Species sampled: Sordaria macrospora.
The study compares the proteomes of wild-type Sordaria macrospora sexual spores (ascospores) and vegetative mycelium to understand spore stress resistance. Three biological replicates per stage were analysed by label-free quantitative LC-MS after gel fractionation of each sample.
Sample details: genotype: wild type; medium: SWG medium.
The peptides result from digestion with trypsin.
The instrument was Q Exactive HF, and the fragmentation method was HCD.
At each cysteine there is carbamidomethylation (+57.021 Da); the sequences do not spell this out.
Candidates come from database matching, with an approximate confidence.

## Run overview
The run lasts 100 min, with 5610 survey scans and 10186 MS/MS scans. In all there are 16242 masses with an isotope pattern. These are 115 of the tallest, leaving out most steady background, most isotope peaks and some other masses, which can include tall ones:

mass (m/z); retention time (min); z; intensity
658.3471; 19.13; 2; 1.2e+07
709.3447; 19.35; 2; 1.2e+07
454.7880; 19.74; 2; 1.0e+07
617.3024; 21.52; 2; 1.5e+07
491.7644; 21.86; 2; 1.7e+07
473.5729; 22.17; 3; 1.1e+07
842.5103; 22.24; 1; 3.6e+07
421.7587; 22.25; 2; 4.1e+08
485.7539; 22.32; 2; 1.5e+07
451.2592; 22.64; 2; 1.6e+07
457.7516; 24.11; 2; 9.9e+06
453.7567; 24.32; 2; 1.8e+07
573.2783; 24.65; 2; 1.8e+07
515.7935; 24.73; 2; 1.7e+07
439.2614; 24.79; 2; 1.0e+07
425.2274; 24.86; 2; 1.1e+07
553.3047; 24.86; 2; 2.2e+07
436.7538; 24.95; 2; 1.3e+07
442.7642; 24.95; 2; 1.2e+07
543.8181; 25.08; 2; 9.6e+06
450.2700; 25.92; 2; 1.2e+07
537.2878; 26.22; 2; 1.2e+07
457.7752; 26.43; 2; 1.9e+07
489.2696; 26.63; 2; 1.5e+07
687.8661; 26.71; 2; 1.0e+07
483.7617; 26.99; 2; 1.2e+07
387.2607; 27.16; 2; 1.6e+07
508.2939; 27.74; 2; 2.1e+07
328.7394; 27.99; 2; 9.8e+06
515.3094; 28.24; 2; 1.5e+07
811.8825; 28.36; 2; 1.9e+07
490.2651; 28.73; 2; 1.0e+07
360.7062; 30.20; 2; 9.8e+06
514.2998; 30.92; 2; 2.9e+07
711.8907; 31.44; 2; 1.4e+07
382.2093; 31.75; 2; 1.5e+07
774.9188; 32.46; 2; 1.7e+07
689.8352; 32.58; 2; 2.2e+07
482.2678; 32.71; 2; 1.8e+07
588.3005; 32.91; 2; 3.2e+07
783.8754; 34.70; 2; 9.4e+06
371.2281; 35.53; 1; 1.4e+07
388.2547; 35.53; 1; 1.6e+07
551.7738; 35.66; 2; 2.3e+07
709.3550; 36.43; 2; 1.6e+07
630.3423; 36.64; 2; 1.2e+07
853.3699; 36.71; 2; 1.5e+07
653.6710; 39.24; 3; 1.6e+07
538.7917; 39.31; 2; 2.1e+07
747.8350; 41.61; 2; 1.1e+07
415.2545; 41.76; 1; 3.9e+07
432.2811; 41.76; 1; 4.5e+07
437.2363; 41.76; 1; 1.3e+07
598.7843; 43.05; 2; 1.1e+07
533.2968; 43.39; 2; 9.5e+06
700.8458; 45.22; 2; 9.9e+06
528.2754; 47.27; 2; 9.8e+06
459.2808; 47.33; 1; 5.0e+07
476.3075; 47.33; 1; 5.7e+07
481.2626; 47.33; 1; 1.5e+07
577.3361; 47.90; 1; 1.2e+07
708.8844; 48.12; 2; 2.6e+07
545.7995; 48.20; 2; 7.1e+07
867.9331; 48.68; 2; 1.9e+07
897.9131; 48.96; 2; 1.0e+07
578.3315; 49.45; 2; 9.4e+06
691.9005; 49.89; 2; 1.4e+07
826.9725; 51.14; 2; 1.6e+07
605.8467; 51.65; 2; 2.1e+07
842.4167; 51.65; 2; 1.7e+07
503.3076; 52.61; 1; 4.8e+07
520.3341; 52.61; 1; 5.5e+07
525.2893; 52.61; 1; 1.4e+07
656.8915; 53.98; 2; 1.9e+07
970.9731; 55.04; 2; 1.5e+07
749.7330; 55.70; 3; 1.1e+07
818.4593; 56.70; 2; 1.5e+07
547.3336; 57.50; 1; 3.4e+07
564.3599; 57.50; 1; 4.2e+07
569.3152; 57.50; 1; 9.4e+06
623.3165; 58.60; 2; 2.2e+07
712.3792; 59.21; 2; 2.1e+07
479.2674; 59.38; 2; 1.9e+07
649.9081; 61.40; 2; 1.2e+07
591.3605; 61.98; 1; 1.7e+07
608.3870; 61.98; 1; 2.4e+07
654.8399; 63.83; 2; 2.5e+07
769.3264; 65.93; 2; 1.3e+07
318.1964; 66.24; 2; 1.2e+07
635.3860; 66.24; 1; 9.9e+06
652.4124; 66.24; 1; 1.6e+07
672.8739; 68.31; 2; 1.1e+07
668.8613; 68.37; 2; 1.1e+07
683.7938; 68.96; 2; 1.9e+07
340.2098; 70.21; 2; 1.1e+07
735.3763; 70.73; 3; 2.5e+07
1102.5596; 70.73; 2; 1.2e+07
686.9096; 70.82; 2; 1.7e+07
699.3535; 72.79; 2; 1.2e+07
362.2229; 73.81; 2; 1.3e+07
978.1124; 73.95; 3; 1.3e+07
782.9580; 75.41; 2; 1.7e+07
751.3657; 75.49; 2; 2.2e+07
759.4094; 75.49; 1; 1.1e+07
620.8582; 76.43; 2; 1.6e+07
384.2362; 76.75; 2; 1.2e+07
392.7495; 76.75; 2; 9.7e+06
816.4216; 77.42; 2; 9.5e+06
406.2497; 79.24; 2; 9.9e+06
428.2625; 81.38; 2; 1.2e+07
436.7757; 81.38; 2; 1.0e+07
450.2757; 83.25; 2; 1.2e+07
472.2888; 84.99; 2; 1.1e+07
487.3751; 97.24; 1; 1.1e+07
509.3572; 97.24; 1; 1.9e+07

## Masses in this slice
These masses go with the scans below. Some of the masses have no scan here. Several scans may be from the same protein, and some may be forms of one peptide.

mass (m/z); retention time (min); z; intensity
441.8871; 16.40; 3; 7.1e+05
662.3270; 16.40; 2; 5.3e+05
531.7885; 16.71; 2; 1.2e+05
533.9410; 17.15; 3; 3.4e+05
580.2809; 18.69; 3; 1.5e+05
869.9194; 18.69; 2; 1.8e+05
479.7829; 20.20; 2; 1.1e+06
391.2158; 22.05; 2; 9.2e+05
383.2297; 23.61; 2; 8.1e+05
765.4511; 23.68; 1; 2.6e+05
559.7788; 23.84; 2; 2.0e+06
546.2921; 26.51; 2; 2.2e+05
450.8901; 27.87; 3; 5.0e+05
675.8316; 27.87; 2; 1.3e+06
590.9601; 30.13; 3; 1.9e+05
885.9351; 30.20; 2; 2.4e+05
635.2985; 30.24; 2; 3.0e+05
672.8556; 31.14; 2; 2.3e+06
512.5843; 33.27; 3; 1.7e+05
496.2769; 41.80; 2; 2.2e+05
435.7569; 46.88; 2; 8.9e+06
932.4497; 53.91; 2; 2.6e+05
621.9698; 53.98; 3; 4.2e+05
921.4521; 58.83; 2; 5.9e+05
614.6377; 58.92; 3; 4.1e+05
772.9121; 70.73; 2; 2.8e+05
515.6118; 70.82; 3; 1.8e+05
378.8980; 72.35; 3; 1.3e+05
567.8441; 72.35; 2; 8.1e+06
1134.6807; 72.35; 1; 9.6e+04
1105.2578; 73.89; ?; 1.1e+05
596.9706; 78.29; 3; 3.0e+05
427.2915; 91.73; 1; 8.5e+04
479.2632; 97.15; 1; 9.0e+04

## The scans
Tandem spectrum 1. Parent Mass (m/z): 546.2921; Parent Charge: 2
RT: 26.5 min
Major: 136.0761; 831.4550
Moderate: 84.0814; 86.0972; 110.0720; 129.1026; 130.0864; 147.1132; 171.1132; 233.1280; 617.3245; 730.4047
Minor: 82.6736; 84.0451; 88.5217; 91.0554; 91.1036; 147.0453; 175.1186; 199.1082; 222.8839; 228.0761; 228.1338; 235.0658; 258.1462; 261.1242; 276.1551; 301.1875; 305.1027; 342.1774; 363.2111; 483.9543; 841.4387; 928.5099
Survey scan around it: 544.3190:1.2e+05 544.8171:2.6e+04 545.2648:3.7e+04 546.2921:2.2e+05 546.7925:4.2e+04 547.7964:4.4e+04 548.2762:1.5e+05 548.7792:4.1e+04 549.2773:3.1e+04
Top candidate: YPTLNNLEK
Probability correct: 0.99
Source protein: Protein YOP1 (SMACR_06633, A0A8S8ZLR5)
Ions assigned:
147.1132  y1
276.1551  y2
617.3245  y5
730.4047  y6
831.4550  y7
928.5099  y8
261.1242  b2
129.1026  y1-18
130.0864  y1-17
258.1462  y2-18
233.1280  a2
171.1132  internal PT-28
199.1082  internal PT
228.1338  internal LN
342.1774  internal LNN
84.0451  imm(E-18)
84.0814  imm(K-17)
86.0972  imm(L/I)
136.0761  imm(Y)

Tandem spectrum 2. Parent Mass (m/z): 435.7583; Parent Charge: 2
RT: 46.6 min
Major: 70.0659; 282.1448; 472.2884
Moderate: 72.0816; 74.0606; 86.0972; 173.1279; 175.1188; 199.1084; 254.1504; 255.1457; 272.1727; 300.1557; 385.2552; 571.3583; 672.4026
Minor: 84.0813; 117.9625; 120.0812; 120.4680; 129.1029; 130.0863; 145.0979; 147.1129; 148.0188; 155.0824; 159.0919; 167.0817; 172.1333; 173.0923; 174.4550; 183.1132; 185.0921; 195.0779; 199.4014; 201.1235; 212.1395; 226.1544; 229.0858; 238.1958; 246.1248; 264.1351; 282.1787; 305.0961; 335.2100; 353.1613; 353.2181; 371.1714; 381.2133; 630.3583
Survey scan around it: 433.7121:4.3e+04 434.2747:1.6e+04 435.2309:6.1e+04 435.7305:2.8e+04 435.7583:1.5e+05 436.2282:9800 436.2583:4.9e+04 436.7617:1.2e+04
Top candidate: no reliable match

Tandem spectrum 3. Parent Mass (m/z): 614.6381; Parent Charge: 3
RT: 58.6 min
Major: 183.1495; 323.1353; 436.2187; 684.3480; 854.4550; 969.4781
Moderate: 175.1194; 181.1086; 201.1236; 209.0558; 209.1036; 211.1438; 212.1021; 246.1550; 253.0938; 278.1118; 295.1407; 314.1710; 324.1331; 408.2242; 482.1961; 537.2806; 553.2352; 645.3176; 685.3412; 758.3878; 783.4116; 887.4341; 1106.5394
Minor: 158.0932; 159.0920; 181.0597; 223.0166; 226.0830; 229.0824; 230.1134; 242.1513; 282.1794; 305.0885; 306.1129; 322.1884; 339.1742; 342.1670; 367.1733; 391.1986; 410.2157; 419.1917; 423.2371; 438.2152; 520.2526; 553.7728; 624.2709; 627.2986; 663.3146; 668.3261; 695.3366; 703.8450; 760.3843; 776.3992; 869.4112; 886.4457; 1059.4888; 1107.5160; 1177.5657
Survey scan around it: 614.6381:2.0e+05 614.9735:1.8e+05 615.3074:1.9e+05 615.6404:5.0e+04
Top candidate: [Gln->pyro-Glu]-QNPLAGTAHDAVFNTFR
Probability correct: 0.99
Source protein: Cytochrome b-c1 complex subunit 8 (SMACR_05531, A0A8S8ZW42)
Ions assigned:
175.1194  y1
322.1884  y2
423.2371  y3
537.2806  y4
684.3480  y5
783.4116  y6
854.4550  y7
969.4781  y8
1106.5394  y9
553.7728  y9^2
1177.5657  y10
668.3261  y12^2
703.8450  y13^2
760.3843  y14^2
226.0830  b2
323.1353  b3
436.2187  b4
1059.4888  b11
158.0932  y1-17
520.2526  y4-17
695.3366  y13-17^2
209.0558  b2-17
306.1129  b3-17
419.1917  b4-17
295.1407  a3
408.2242  a4
181.1086  internal AH-28
183.1495  internal PL-28
209.1036  internal AH
211.1438  internal PL
212.1021  internal NP
230.1134  internal AGT
242.1513  internal LAG
253.0938  internal HD
282.1794  internal PLA
324.1331  internal AHD
367.1733  internal GTAH

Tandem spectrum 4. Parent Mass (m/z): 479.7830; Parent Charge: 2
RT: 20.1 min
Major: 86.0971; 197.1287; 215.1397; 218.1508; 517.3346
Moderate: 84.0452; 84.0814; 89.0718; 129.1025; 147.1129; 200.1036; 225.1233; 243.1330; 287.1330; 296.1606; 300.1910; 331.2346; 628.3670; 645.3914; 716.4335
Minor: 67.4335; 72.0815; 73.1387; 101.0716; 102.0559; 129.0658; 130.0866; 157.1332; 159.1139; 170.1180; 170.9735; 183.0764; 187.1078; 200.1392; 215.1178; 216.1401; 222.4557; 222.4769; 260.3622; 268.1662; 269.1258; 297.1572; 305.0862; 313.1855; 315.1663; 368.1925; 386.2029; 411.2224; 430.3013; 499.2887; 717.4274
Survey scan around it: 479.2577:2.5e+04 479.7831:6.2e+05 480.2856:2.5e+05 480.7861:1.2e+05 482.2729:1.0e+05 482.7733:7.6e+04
Top candidate: ELAQSVIAK
Probability correct: 0.99
Source protein: ATP synthase subunit 4 (SMACR_00437, A0A8S8ZMA4)
Ions assigned:
147.1129  y1
218.1508  y2
331.2346  y3
430.3013  y4
517.3346  y5
645.3914  y6
716.4335  y7
243.1330  b2
129.1025  y1-18
130.0866  y1-17
200.1392  y2-18
628.3670  y6-17
225.1233  b2-18
296.1606  b3-18
102.0559  a1
215.1397  a2
159.1139  internal SV-28
187.1078  internal SV
200.1036  internal AQ
269.1258  internal AQS-18
287.1330  internal AQS
297.1572  internal QSV-18
300.1910  internal SVI
313.1855  internal LAQ
315.1663  internal QSV
386.2029  internal AQSV
72.0815  imm(V)
84.0452  imm(E-18)
84.0814  imm(K-17)
86.0971  imm(L/I)
101.0716  imm(Q)

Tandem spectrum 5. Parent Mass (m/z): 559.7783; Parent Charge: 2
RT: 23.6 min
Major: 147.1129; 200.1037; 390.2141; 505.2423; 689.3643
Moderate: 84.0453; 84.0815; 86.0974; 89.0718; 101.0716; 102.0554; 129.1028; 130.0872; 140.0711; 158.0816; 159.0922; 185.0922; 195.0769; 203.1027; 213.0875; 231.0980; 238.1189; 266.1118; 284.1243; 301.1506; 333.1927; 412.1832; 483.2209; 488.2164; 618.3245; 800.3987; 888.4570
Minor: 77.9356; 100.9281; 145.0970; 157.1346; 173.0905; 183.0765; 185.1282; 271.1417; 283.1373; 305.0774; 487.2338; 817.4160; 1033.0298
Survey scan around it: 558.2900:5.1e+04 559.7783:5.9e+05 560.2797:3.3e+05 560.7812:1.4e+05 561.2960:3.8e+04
Top candidate: ETAQAIN[Deamidated]GWK
Probability correct: 0.99
Source protein: Large ribosomal subunit protein uL22 (SMACR_02562, A0A8S8ZDH9)
Ions assigned:
147.1129  y1
333.1927  y2
390.2141  y3
505.2423  y4
618.3245  y5
689.3643  y6
817.4160  y7
888.4570  y8
231.0980  b2
129.1028  y1-18
130.0872  y1-17
487.2338  y4-18
488.2164  y4-17
301.1506  y5-17^2
800.3987  y7-17
213.0875  b2-18
284.1243  b3-18
412.1832  b4-18
483.2209  b5-18
102.0554  a1
203.1027  a2
145.0970  internal TA-28
157.1346  internal AI-28
173.0905  internal TA
185.1282  internal AI
200.1037  internal AQ
271.1417  internal AQA
84.0453  imm(E-18)
84.0815  imm(K-17)
86.0974  imm(L/I)
101.0716  imm(Q)
159.0922  imm(W)

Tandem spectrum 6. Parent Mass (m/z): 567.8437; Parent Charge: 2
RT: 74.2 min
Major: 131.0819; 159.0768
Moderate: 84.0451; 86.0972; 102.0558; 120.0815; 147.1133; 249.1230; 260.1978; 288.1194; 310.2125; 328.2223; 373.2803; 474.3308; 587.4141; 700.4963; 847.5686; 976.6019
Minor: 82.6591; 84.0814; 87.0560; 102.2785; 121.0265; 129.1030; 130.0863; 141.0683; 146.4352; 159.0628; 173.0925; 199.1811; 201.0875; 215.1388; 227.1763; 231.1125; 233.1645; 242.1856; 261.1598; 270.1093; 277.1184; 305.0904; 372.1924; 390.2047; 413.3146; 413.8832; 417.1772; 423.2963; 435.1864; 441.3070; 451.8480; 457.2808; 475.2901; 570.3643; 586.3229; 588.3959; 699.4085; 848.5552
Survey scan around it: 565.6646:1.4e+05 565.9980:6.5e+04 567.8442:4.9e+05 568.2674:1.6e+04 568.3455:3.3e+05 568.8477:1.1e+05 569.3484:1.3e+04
Top candidate: SAEFLLTLLK
Probability correct: 0.99
Source protein: Large ribosomal subunit protein uL22 (SMACR_02562, A0A8S8ZDH9)
Ions assigned:
147.1133  y1
260.1978  y2
373.2803  y3
474.3308  y4
587.4141  y5
700.4963  y6
847.5686  y7
976.6019  y8
159.0768  b2
288.1194  b3
435.1864  b4
129.1030  y1-18
130.0863  y1-17
242.1856  y2-18
141.0683  b2-18
270.1093  b3-18
417.1772  b4-18
131.0819  a2
173.0925  internal AE-28
199.1811  internal LL-28
201.0875  internal AE
215.1388  internal LT
227.1763  internal LL
233.1645  internal FL-28
249.1230  internal EF-28
261.1598  internal FL
277.1184  internal EF
310.2125  internal LLT-18
328.2223  internal LLT
372.1924  internal EFL-18
390.2047  internal EFL
441.3070  internal LLTL
475.2901  internal FLLT
84.0451  imm(E-18)
84.0814  imm(K-17)
86.0972  imm(L/I)
102.0558  imm(E)
120.0815  imm(F)

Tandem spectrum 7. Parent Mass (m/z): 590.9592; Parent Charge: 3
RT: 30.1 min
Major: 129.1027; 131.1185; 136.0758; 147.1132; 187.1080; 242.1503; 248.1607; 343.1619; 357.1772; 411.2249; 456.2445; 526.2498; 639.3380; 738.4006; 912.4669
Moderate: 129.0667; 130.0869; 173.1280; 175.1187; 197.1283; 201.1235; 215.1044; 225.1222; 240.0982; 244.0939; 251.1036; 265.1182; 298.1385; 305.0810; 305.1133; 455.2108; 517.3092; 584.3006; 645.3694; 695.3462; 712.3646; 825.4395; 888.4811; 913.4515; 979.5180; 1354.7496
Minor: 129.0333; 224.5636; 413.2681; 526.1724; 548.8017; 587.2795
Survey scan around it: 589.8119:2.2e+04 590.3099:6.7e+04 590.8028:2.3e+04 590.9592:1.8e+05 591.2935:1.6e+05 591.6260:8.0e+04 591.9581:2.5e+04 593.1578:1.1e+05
Top candidate: IQDVQQM[Oxidation]SSVIDYTK
Probability correct: 0.99
Source protein: ATP synthase subunit 4 (SMACR_00437, A0A8S8ZMA4)
Ions assigned:
147.1132  y1
248.1607  y2
411.2249  y3
526.2498  y4
639.3380  y5
738.4006  y6
825.4395  y7
912.4669  y8
242.1503  b2
357.1772  b3
456.2445  b4
584.3006  b5
712.3646  b6
129.1027  y1-18
130.0869  y1-17
225.1222  b2-17
695.3462  b6-17
187.1080  internal SV
215.1044  internal DV
244.0939  internal QD
265.1182  internal YT
343.1619  internal QDV
136.0758  imm(Y)

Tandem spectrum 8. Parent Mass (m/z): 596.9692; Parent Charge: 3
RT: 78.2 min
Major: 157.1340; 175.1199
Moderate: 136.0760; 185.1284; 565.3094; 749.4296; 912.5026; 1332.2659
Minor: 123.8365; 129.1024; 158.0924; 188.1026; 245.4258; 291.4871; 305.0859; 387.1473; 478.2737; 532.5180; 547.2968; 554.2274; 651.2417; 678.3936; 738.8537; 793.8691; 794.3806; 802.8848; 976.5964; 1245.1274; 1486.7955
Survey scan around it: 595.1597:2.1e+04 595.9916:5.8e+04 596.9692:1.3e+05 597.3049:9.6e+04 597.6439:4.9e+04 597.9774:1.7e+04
Top candidate: AIQGENIIYALSGFVR + a calcium ion in place of two protons (+37.947 Da) (site open)
Probability correct: 0.90
Source protein: 40S ribosomal protein S21 (SMACR_04909, A0A8S8ZQD3)
Ions assigned:
175.1199  y1
478.2737  y4
565.3094  y5
678.3936  y6
749.4296  y7
912.5026  y8
738.8537  y13^2
802.8848  y14^2
185.1284  b2
651.2417  b6
158.0924  y1-17
547.2968  y5-18
794.3806  y14-17^2
157.1340  a2
136.0760  imm(Y)

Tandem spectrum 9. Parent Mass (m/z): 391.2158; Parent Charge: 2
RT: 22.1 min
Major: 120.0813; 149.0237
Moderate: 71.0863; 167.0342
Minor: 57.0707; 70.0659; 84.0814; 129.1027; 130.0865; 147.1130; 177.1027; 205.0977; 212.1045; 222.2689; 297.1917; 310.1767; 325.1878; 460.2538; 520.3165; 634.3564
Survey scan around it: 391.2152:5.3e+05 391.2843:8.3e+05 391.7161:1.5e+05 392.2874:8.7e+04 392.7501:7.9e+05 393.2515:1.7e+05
Top candidate: FGGPLYK
Probability correct: 0.99
Source protein: ATP synthase subunit 4 (SMACR_00437, A0A8S8ZMA4)
Ions assigned:
147.1130  y1
310.1767  y2
520.3165  y4
634.3564  y6
205.0977  b2
129.1027  y1-18
130.0865  y1-17
177.1027  a2
212.1045  internal GGP
325.1878  internal GGPL
70.0659  imm(P)
84.0814  imm(K-17)
120.0813  imm(F)

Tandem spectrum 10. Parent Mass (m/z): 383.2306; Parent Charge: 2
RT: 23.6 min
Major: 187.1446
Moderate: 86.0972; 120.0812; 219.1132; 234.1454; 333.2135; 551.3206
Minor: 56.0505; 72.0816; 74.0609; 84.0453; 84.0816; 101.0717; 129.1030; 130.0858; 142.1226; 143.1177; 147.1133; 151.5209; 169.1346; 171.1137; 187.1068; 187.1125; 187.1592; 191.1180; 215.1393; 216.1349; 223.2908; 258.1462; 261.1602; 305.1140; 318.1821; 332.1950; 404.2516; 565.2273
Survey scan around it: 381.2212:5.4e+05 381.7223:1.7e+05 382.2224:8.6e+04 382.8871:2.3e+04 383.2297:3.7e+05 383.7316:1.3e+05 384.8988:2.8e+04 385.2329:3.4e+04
Top candidate: TLFAVSK
Probability correct: 0.99
Source protein: ATP synthase subunit 4 (SMACR_00437, A0A8S8ZMA4)
Ions assigned:
147.1133  y1
234.1454  y2
333.2135  y3
404.2516  y4
551.3206  y5
215.1393  b2
129.1030  y1-18
130.0858  y1-17
216.1349  y2-18
74.0609  a1
187.1446  a2
143.1177  internal AV-28
171.1137  internal AV
187.1068  internal VS
191.1180  internal FA-28
219.1132  internal FA
258.1462  internal AVS
261.1602  internal LF
318.1821  internal FAV
332.1950  internal LFA
72.0816  imm(V)
84.0816  imm(K-17)
86.0972  imm(L/I)
120.0812  imm(F)

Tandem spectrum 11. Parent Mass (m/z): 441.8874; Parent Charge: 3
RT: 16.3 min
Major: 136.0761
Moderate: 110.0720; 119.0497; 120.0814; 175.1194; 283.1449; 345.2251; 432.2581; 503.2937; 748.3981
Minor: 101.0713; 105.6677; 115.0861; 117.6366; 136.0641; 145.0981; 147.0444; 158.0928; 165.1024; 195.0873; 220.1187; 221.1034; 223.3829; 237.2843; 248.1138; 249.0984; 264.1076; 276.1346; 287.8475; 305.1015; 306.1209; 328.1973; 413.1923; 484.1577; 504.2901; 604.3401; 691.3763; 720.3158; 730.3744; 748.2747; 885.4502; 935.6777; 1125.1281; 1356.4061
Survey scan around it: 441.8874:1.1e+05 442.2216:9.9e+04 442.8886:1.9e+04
Top candidate: YFQHGSTASGLR
Probability correct: 0.99
Source protein: Protein YOP1 (SMACR_06633, A0A8S8ZLR5)
Ions assigned:
175.1194  y1
345.2251  y3
432.2581  y4
503.2937  y5
604.3401  y6
691.3763  y7
748.3981  y8
885.4502  y9
720.3158  b6
158.0928  y1-17
328.1973  y3-17
283.1449  a2
195.0873  internal HG
276.1346  internal FQ
413.1923  internal FQH
101.0713  imm(Q)
110.0720  imm(H)
120.0814  imm(F)
136.0761  imm(Y)

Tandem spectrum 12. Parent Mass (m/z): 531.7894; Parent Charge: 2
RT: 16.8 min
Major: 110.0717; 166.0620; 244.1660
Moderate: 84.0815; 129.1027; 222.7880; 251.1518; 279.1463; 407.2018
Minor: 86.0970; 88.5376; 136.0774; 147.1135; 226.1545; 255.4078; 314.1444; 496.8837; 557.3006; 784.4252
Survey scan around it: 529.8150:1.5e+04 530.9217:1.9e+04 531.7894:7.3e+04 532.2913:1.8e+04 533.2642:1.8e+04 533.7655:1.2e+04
Top candidate: [Formyl]-HIQVNQAPK
Probability correct: 0.90
Source protein: Large ribosomal subunit protein uL22 (SMACR_02562, A0A8S8ZDH9)
Ions assigned:
147.1135  y1
244.1660  y2
557.3006  y5
784.4252  y7
166.0620  b1
279.1463  b2
407.2018  b3
129.1027  y1-18
226.1545  y2-18
251.1518  a2
314.1444  internal NQA
84.0815  imm(K-17)
86.0970  imm(L/I)
110.0717  imm(H)

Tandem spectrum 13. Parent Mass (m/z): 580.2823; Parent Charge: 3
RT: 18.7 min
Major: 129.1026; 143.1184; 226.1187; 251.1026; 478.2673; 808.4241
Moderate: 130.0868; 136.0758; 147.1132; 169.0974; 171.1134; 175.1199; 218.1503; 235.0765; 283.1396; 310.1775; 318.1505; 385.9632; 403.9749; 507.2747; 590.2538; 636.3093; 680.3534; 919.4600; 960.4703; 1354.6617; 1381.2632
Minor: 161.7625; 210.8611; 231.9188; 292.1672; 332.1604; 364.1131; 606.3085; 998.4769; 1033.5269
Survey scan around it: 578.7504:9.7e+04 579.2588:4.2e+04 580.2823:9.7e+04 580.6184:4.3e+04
Top candidate: AVM[Oxidation]SEATPQGATTPAYK
Probability correct: 0.99
Source protein: Dynein light chain (SMACR_06309, A0A8S9A3J0)
Ions assigned:
147.1132  y1
310.1775  y2
478.2673  y4
808.4241  y8
1033.5269  y10
171.1134  b2
318.1505  b3
129.1026  y1-18
130.0868  y1-17
292.1672  y2-18
919.4600  y9-17
143.1184  a2
169.0974  internal PA
226.1187  internal PQ
235.0765  internal M[Oxidation]S
283.1396  internal PQG
332.1604  internal PAY
136.0758  imm(Y)

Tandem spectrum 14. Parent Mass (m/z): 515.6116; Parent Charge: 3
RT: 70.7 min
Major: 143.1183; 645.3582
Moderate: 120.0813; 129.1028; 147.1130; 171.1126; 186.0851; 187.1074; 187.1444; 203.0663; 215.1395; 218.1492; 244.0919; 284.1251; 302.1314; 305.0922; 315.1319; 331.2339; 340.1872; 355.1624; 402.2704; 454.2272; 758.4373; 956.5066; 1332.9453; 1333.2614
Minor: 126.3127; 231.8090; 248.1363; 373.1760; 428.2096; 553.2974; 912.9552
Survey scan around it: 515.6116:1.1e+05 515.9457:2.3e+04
Top candidate: AVDSVVDTIENALAK
Probability correct: 0.99
Source protein: Large ribosomal subunit protein mL60 (SMACR_05284, A0A8S8ZGT4)
Ions assigned:
147.1130  y1
218.1492  y2
331.2339  y3
402.2704  y4
645.3582  y6
758.4373  y7
171.1126  b2
373.1760  b4
129.1028  y1-18
956.5066  y9-18
355.1624  b4-18
454.2272  b5-18
553.2974  b6-18
143.1183  a2
186.0851  internal NA
187.1074  internal SV
187.1444  internal TI-28
203.0663  internal DS
215.1395  internal TI
244.0919  internal EN
315.1319  internal ENA

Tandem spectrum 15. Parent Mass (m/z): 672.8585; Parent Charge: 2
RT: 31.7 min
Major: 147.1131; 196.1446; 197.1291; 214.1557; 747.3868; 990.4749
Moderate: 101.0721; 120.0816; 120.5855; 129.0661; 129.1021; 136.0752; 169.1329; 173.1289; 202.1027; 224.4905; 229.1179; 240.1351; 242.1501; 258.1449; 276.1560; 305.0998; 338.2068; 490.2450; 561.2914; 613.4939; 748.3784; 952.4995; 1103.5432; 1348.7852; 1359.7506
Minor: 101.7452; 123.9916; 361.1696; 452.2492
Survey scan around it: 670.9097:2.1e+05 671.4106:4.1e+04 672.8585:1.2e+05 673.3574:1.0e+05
Top candidate: QILDQSVADVEK
Probability correct: 0.99
Source protein: ATP synthase subunit 4 (SMACR_00437, A0A8S8ZMA4)
Ions assigned:
147.1131  y1
276.1560  y2
490.2450  y4
561.2914  y5
747.3868  y7
990.4749  y9
242.1501  b2
129.1021  y1-18
258.1449  y2-18
338.2068  b3-17
452.2492  b4-18
101.0721  a1
214.1557  a2
229.1179  internal LD

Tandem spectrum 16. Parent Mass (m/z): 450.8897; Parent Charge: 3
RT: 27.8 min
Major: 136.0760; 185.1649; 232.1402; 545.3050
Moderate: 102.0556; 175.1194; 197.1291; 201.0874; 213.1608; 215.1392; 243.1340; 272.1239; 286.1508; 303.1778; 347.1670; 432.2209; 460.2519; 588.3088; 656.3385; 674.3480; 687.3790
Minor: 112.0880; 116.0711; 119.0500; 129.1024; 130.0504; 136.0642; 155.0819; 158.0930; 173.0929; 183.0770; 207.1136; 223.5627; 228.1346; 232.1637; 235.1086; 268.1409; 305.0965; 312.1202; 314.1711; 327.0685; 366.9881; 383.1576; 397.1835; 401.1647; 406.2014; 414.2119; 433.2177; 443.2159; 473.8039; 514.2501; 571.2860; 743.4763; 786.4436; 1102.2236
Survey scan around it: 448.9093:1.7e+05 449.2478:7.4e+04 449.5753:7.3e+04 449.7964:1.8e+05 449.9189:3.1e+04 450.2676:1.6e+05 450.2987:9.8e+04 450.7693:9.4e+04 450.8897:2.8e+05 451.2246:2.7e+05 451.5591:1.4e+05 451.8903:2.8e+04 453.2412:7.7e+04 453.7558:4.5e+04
Top candidate: LEAEAYELEQR
Probability correct: 0.99
Source protein: ATP synthase subunit 4 (SMACR_00437, A0A8S8ZMA4)
Ions assigned:
175.1194  y1
303.1778  y2
432.2209  y3
545.3050  y4
674.3480  y5
243.1340  b2
314.1711  b3
443.2159  b4
514.2501  b5
158.0930  y1-17
286.1508  y2-17
414.2119  y3-18
656.3385  y5-18
215.1392  a2
173.0929  internal EA-28
183.0770  internal EA-18
201.0874  internal EA
207.1136  internal AY-28
235.1086  internal AY
272.1239  internal AEA
401.1647  internal EAEA
102.0556  imm(E)
112.0880  imm(R-17)
136.0760  imm(Y)

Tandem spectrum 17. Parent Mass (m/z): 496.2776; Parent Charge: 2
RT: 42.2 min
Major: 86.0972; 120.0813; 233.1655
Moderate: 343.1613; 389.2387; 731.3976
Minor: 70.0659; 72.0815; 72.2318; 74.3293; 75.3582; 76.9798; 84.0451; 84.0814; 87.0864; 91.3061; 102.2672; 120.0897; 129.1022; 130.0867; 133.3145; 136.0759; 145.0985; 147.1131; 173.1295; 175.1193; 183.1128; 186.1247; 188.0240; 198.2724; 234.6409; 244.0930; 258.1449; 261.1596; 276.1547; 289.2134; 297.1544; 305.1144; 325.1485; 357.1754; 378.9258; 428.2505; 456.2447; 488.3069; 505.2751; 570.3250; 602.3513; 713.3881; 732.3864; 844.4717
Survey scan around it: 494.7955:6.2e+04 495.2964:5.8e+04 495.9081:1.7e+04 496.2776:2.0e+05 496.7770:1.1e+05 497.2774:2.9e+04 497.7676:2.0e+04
Top candidate: FLENVLEK
Probability correct: 0.99
Source protein: Large ribosomal subunit protein uL22 (SMACR_02562, A0A8S8ZDH9)
Ions assigned:
147.1131  y1
276.1547  y2
389.2387  y3
488.3069  y4
602.3513  y5
731.3976  y6
844.4717  y7
261.1596  b2
129.1022  y1-18
130.0867  y1-17
258.1449  y2-18
713.3881  y6-18
233.1655  a2
244.0930  internal EN
325.1485  internal ENV-18
343.1613  internal ENV
357.1754  internal LEN
456.2447  internal LENV
72.0815  imm(V)
84.0451  imm(E-18)
84.0814  imm(K-17)
86.0972  imm(L/I)
120.0813  imm(F)

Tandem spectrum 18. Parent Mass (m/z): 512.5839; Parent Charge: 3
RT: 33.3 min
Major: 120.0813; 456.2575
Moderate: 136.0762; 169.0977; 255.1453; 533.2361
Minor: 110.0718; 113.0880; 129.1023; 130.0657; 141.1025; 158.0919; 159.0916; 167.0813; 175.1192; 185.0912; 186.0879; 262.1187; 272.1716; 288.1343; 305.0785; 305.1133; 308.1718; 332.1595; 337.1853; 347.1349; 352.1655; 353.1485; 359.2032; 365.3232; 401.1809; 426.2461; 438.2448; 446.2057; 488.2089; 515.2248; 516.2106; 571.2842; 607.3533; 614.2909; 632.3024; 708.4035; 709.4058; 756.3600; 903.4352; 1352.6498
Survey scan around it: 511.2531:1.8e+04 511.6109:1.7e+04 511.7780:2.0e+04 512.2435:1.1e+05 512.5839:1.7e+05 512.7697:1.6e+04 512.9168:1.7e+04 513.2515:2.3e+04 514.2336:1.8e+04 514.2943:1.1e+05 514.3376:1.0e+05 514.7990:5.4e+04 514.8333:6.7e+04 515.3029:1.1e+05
Top candidate: PAYNSVFNADPSPR isolated at M+1
Probability correct: 0.99
Source protein: Actin-related protein 2/3 complex subunit 3 (SMACR_05714, A0A8S8ZR74)
Ions assigned:
175.1192  y1
272.1716  y2
359.2032  y3
456.2575  y4
571.2842  y5
756.3600  y7
903.4352  y8
169.0977  b2
332.1595  b3
446.2057  b4
533.2361  b5
632.3024  b6
158.0919  y1-17
255.1453  y2-17
438.2448  y4-18
515.2248  b5-18
516.2106  b5-17
614.2909  b6-18
141.1025  a2
167.0813  internal PS-18
185.0912  internal PS
186.0879  internal NA
262.1187  internal FN
120.0813  imm(F)
136.0762  imm(Y)

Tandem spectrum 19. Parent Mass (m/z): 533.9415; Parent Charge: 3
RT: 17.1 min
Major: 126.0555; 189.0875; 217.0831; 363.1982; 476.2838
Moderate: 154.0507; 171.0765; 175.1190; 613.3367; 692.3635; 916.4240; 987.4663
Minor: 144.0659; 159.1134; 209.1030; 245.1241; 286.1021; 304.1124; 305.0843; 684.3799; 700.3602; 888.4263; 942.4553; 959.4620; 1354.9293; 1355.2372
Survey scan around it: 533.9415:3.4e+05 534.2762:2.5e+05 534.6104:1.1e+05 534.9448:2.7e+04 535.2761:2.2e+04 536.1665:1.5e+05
Top candidate: SESVVREEAHLTSR
Probability correct: 0.99
Source protein: Large ribosomal subunit protein uL22 (SMACR_02562, A0A8S8ZDH9)
Ions assigned:
175.1190  y1
363.1982  y3
476.2838  y4
613.3367  y5
684.3799  y6
942.4553  y8
692.3635  y12^2
217.0831  b2
304.1124  b3
916.4240  b8
987.4663  b9
245.1241  y2-17
286.1021  b3-18
189.0875  a2
209.1030  internal AH

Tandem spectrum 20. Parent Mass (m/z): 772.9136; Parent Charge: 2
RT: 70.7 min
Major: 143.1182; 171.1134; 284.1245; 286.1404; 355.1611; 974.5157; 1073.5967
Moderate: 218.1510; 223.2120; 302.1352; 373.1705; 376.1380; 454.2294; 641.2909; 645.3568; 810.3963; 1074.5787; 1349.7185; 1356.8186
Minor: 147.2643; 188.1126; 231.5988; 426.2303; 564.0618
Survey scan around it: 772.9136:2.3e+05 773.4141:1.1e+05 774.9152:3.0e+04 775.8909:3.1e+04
The same neutral mass as scan 14, in a different charge state and at about the same time. The peaks in common include scan 14's b2, b4, y2 and y6.
Top candidate: AVDSVVDTIENALAK
Probability correct: 0.99
Source protein: Large ribosomal subunit protein mL60 (SMACR_05284, A0A8S8ZGT4)
Ions assigned:
218.1510  y2
645.3568  y6
974.5157  y9
1073.5967  y10
171.1134  b2
286.1404  b3
373.1705  b4
355.1611  b4-18
454.2294  b5-18
143.1182  a2
284.1245  internal VDS-18
302.1352  internal VDS

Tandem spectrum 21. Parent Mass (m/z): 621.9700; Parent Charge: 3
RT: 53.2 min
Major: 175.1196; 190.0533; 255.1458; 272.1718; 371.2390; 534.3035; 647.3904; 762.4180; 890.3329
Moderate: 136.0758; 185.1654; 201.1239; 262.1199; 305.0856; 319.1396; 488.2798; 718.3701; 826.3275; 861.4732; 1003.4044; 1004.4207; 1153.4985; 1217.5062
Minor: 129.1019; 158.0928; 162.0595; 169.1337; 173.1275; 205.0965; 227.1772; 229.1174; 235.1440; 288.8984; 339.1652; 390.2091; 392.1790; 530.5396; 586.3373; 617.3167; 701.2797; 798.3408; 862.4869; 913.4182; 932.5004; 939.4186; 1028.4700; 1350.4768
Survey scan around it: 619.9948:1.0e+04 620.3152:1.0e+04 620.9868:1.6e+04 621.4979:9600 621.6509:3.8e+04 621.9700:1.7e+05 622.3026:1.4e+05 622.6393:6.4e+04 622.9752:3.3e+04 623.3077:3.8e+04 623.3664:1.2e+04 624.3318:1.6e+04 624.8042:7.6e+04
Top candidate: [Acetyl]-M[Oxidation]ENDRGEIVDLYVPR
Probability correct: 0.99
Source protein: 40S ribosomal protein S21 (SMACR_04909, A0A8S8ZQD3)
Ions assigned:
175.1196  y1
272.1718  y2
371.2390  y3
534.3035  y4
647.3904  y5
762.4180  y6
861.4732  y7
190.0533  b1
890.3329  b7
1003.4044  b8
1217.5062  b10
158.0928  y1-17
255.1458  y2-17
826.3275  b7-64
939.4186  b8-64
162.0595  a1
201.1239  internal DL-28
229.1174  internal DL
392.1790  internal DLY
136.0758  imm(Y)

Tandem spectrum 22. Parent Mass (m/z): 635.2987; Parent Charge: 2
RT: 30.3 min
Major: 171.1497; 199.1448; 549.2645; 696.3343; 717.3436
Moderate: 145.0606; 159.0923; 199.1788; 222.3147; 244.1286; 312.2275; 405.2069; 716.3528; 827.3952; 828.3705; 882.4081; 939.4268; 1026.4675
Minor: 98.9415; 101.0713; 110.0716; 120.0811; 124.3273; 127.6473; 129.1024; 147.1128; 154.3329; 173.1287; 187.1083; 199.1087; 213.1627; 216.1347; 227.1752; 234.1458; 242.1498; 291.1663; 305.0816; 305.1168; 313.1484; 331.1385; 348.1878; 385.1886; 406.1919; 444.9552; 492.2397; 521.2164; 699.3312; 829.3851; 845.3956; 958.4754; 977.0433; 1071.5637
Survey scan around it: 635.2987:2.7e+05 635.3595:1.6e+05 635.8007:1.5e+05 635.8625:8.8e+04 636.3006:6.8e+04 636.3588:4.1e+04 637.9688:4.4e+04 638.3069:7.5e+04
Top candidate: SGVSGWFGSGNSK
Probability correct: 0.99
Source protein: Calcofluor white hypersensitive protein (SMACR_06521, A0A8S8ZDN3)
Ions assigned:
147.1128  y1
234.1458  y2
348.1878  y3
405.2069  y4
492.2397  y5
549.2645  y6
696.3343  y7
882.4081  y8
939.4268  y9
1026.4675  y10
145.0606  b2
244.1286  b3
129.1024  y1-18
313.1484  b4-18
216.1347  a3
187.1083  internal VS
331.1385  internal SGW
120.0811  imm(F)
159.0923  imm(W)

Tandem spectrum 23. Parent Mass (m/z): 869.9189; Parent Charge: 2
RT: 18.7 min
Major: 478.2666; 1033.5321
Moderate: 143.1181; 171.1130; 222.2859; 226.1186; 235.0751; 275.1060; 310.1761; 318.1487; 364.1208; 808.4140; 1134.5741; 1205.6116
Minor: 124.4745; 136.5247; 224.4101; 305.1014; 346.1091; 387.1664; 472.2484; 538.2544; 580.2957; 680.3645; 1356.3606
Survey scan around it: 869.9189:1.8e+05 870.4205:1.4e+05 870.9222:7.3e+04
Same neutral mass as scan 13, in a different charge state and at about the same time. Shared peaks include scan 13's b2, b3, y2, y4, y8 and y10.
Top candidate: AVM[Oxidation]SEATPQGATTPAYK
Probability correct: 0.99
Source protein: Dynein light chain (SMACR_06309, A0A8S9A3J0)
Ions assigned:
310.1761  y2
478.2666  y4
680.3645  y6
808.4140  y8
1033.5321  y10
1134.5741  y11
1205.6116  y12
171.1130  b2
318.1487  b3
387.1664  b4-18
143.1181  a2
226.1186  internal PQ
235.0751  internal M[Oxidation]S

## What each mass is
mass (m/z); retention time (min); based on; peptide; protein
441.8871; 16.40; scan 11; YFQHGSTASGLR; Protein YOP1 (A0A8S8ZLR5)
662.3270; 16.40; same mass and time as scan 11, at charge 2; YFQHGSTASGLR; Protein YOP1 (A0A8S8ZLR5)
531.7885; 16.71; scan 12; [Formyl]-HIQVNQAPK; Large ribosomal subunit protein uL22 (A0A8S8ZDH9)
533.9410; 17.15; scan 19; SESVVREEAHLTSR; Large ribosomal subunit protein uL22 (A0A8S8ZDH9)
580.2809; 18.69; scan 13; AVM[Oxidation]SEATPQGATTPAYK; Dynein light chain (A0A8S9A3J0)
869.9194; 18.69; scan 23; AVM[Oxidation]SEATPQGATTPAYK; Dynein light chain (A0A8S9A3J0)
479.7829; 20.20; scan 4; ELAQSVIAK; ATP synthase subunit 4 (A0A8S8ZMA4)
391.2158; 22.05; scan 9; FGGPLYK; ATP synthase subunit 4 (A0A8S8ZMA4)
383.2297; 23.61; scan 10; TLFAVSK; ATP synthase subunit 4 (A0A8S8ZMA4)
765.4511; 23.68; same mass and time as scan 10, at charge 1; TLFAVSK; ATP synthase subunit 4 (A0A8S8ZMA4)
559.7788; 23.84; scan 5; ETAQAIN[Deamidated]GWK; Large ribosomal subunit protein uL22 (A0A8S8ZDH9)
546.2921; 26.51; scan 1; YPTLNNLEK; Protein YOP1 (A0A8S8ZLR5)
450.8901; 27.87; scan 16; LEAEAYELEQR; ATP synthase subunit 4 (A0A8S8ZMA4)
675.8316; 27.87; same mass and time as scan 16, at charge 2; LEAEAYELEQR; ATP synthase subunit 4 (A0A8S8ZMA4)
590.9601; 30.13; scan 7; IQDVQQM[Oxidation]SSVIDYTK; ATP synthase subunit 4 (A0A8S8ZMA4)
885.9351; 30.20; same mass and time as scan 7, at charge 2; IQDVQQM[Oxidation]SSVIDYTK; ATP synthase subunit 4 (A0A8S8ZMA4)
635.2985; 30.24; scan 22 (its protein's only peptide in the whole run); SGVSGWFGSGNSK; Calcofluor white hypersensitive protein (A0A8S8ZDN3) (rests on one peptide)
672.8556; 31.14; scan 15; QILDQSVADVEK; ATP synthase subunit 4 (A0A8S8ZMA4)
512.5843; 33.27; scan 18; PAYNSVFNADPSPR isolated at M+1; Actin-related protein 2/3 complex subunit 3 (A0A8S8ZR74)
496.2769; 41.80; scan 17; FLENVLEK; Large ribosomal subunit protein uL22 (A0A8S8ZDH9)
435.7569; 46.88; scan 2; no label; -
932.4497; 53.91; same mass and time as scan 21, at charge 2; [Acetyl]-M[Oxidation]ENDRGEIVDLYVPR; 40S ribosomal protein S21 (A0A8S8ZQD3)
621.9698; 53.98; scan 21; [Acetyl]-M[Oxidation]ENDRGEIVDLYVPR; 40S ribosomal protein S21 (A0A8S8ZQD3)
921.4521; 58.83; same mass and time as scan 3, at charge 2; [Gln->pyro-Glu]-QNPLAGTAHDAVFNTFR; Cytochrome b-c1 complex subunit 8 (A0A8S8ZW42)
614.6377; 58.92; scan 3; [Gln->pyro-Glu]-QNPLAGTAHDAVFNTFR; Cytochrome b-c1 complex subunit 8 (A0A8S8ZW42)
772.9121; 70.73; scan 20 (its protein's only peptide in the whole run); AVDSVVDTIENALAK; Large ribosomal subunit protein mL60 (A0A8S8ZGT4) (rests on one peptide)
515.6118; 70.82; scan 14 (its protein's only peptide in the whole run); AVDSVVDTIENALAK; Large ribosomal subunit protein mL60 (A0A8S8ZGT4) (rests on one peptide)
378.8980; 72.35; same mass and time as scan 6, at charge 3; SAEFLLTLLK; Large ribosomal subunit protein uL22 (A0A8S8ZDH9)
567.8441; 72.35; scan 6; SAEFLLTLLK; Large ribosomal subunit protein uL22 (A0A8S8ZDH9)
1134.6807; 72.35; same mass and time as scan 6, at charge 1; SAEFLLTLLK; Large ribosomal subunit protein uL22 (A0A8S8ZDH9)
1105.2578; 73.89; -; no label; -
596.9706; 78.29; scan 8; AIQGENIIYALSGFVR and a calcium ion in place of two protons (+37.947 Da), position not fixed by the fragments; 40S ribosomal protein S21 (A0A8S8ZQD3)
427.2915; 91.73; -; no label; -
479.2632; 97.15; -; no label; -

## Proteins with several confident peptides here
- Scans 1 and 11: 2 peptides of Protein YOP1 (SMACR_06633, A0A8S8ZLR5). These scans cover residues 22-30 and 148-159 of its 168 residues.
- Scans 4, 7, 9, 10, 15 and 16: 6 peptides of ATP synthase subunit 4 (SMACR_00437, A0A8S8ZMA4). These scans cover residues 105-111, 140-161, 166-176, 204-212 and 225-236 of its 243 residues.
- Scans 5, 6, 12, 17 and 19: 5 peptides of Large ribosomal subunit protein uL22 (SMACR_02562, A0A8S8ZDH9). These scans cover residues 31-40, 47-54, 87-96, 116-124 and 160-173 of its 186 residues.
- Scans 8 and 21: 2 peptides of 40S ribosomal protein S21 (SMACR_04909, A0A8S8ZQD3). These scans cover residues 1-15 and 45-60 of its 87 residues.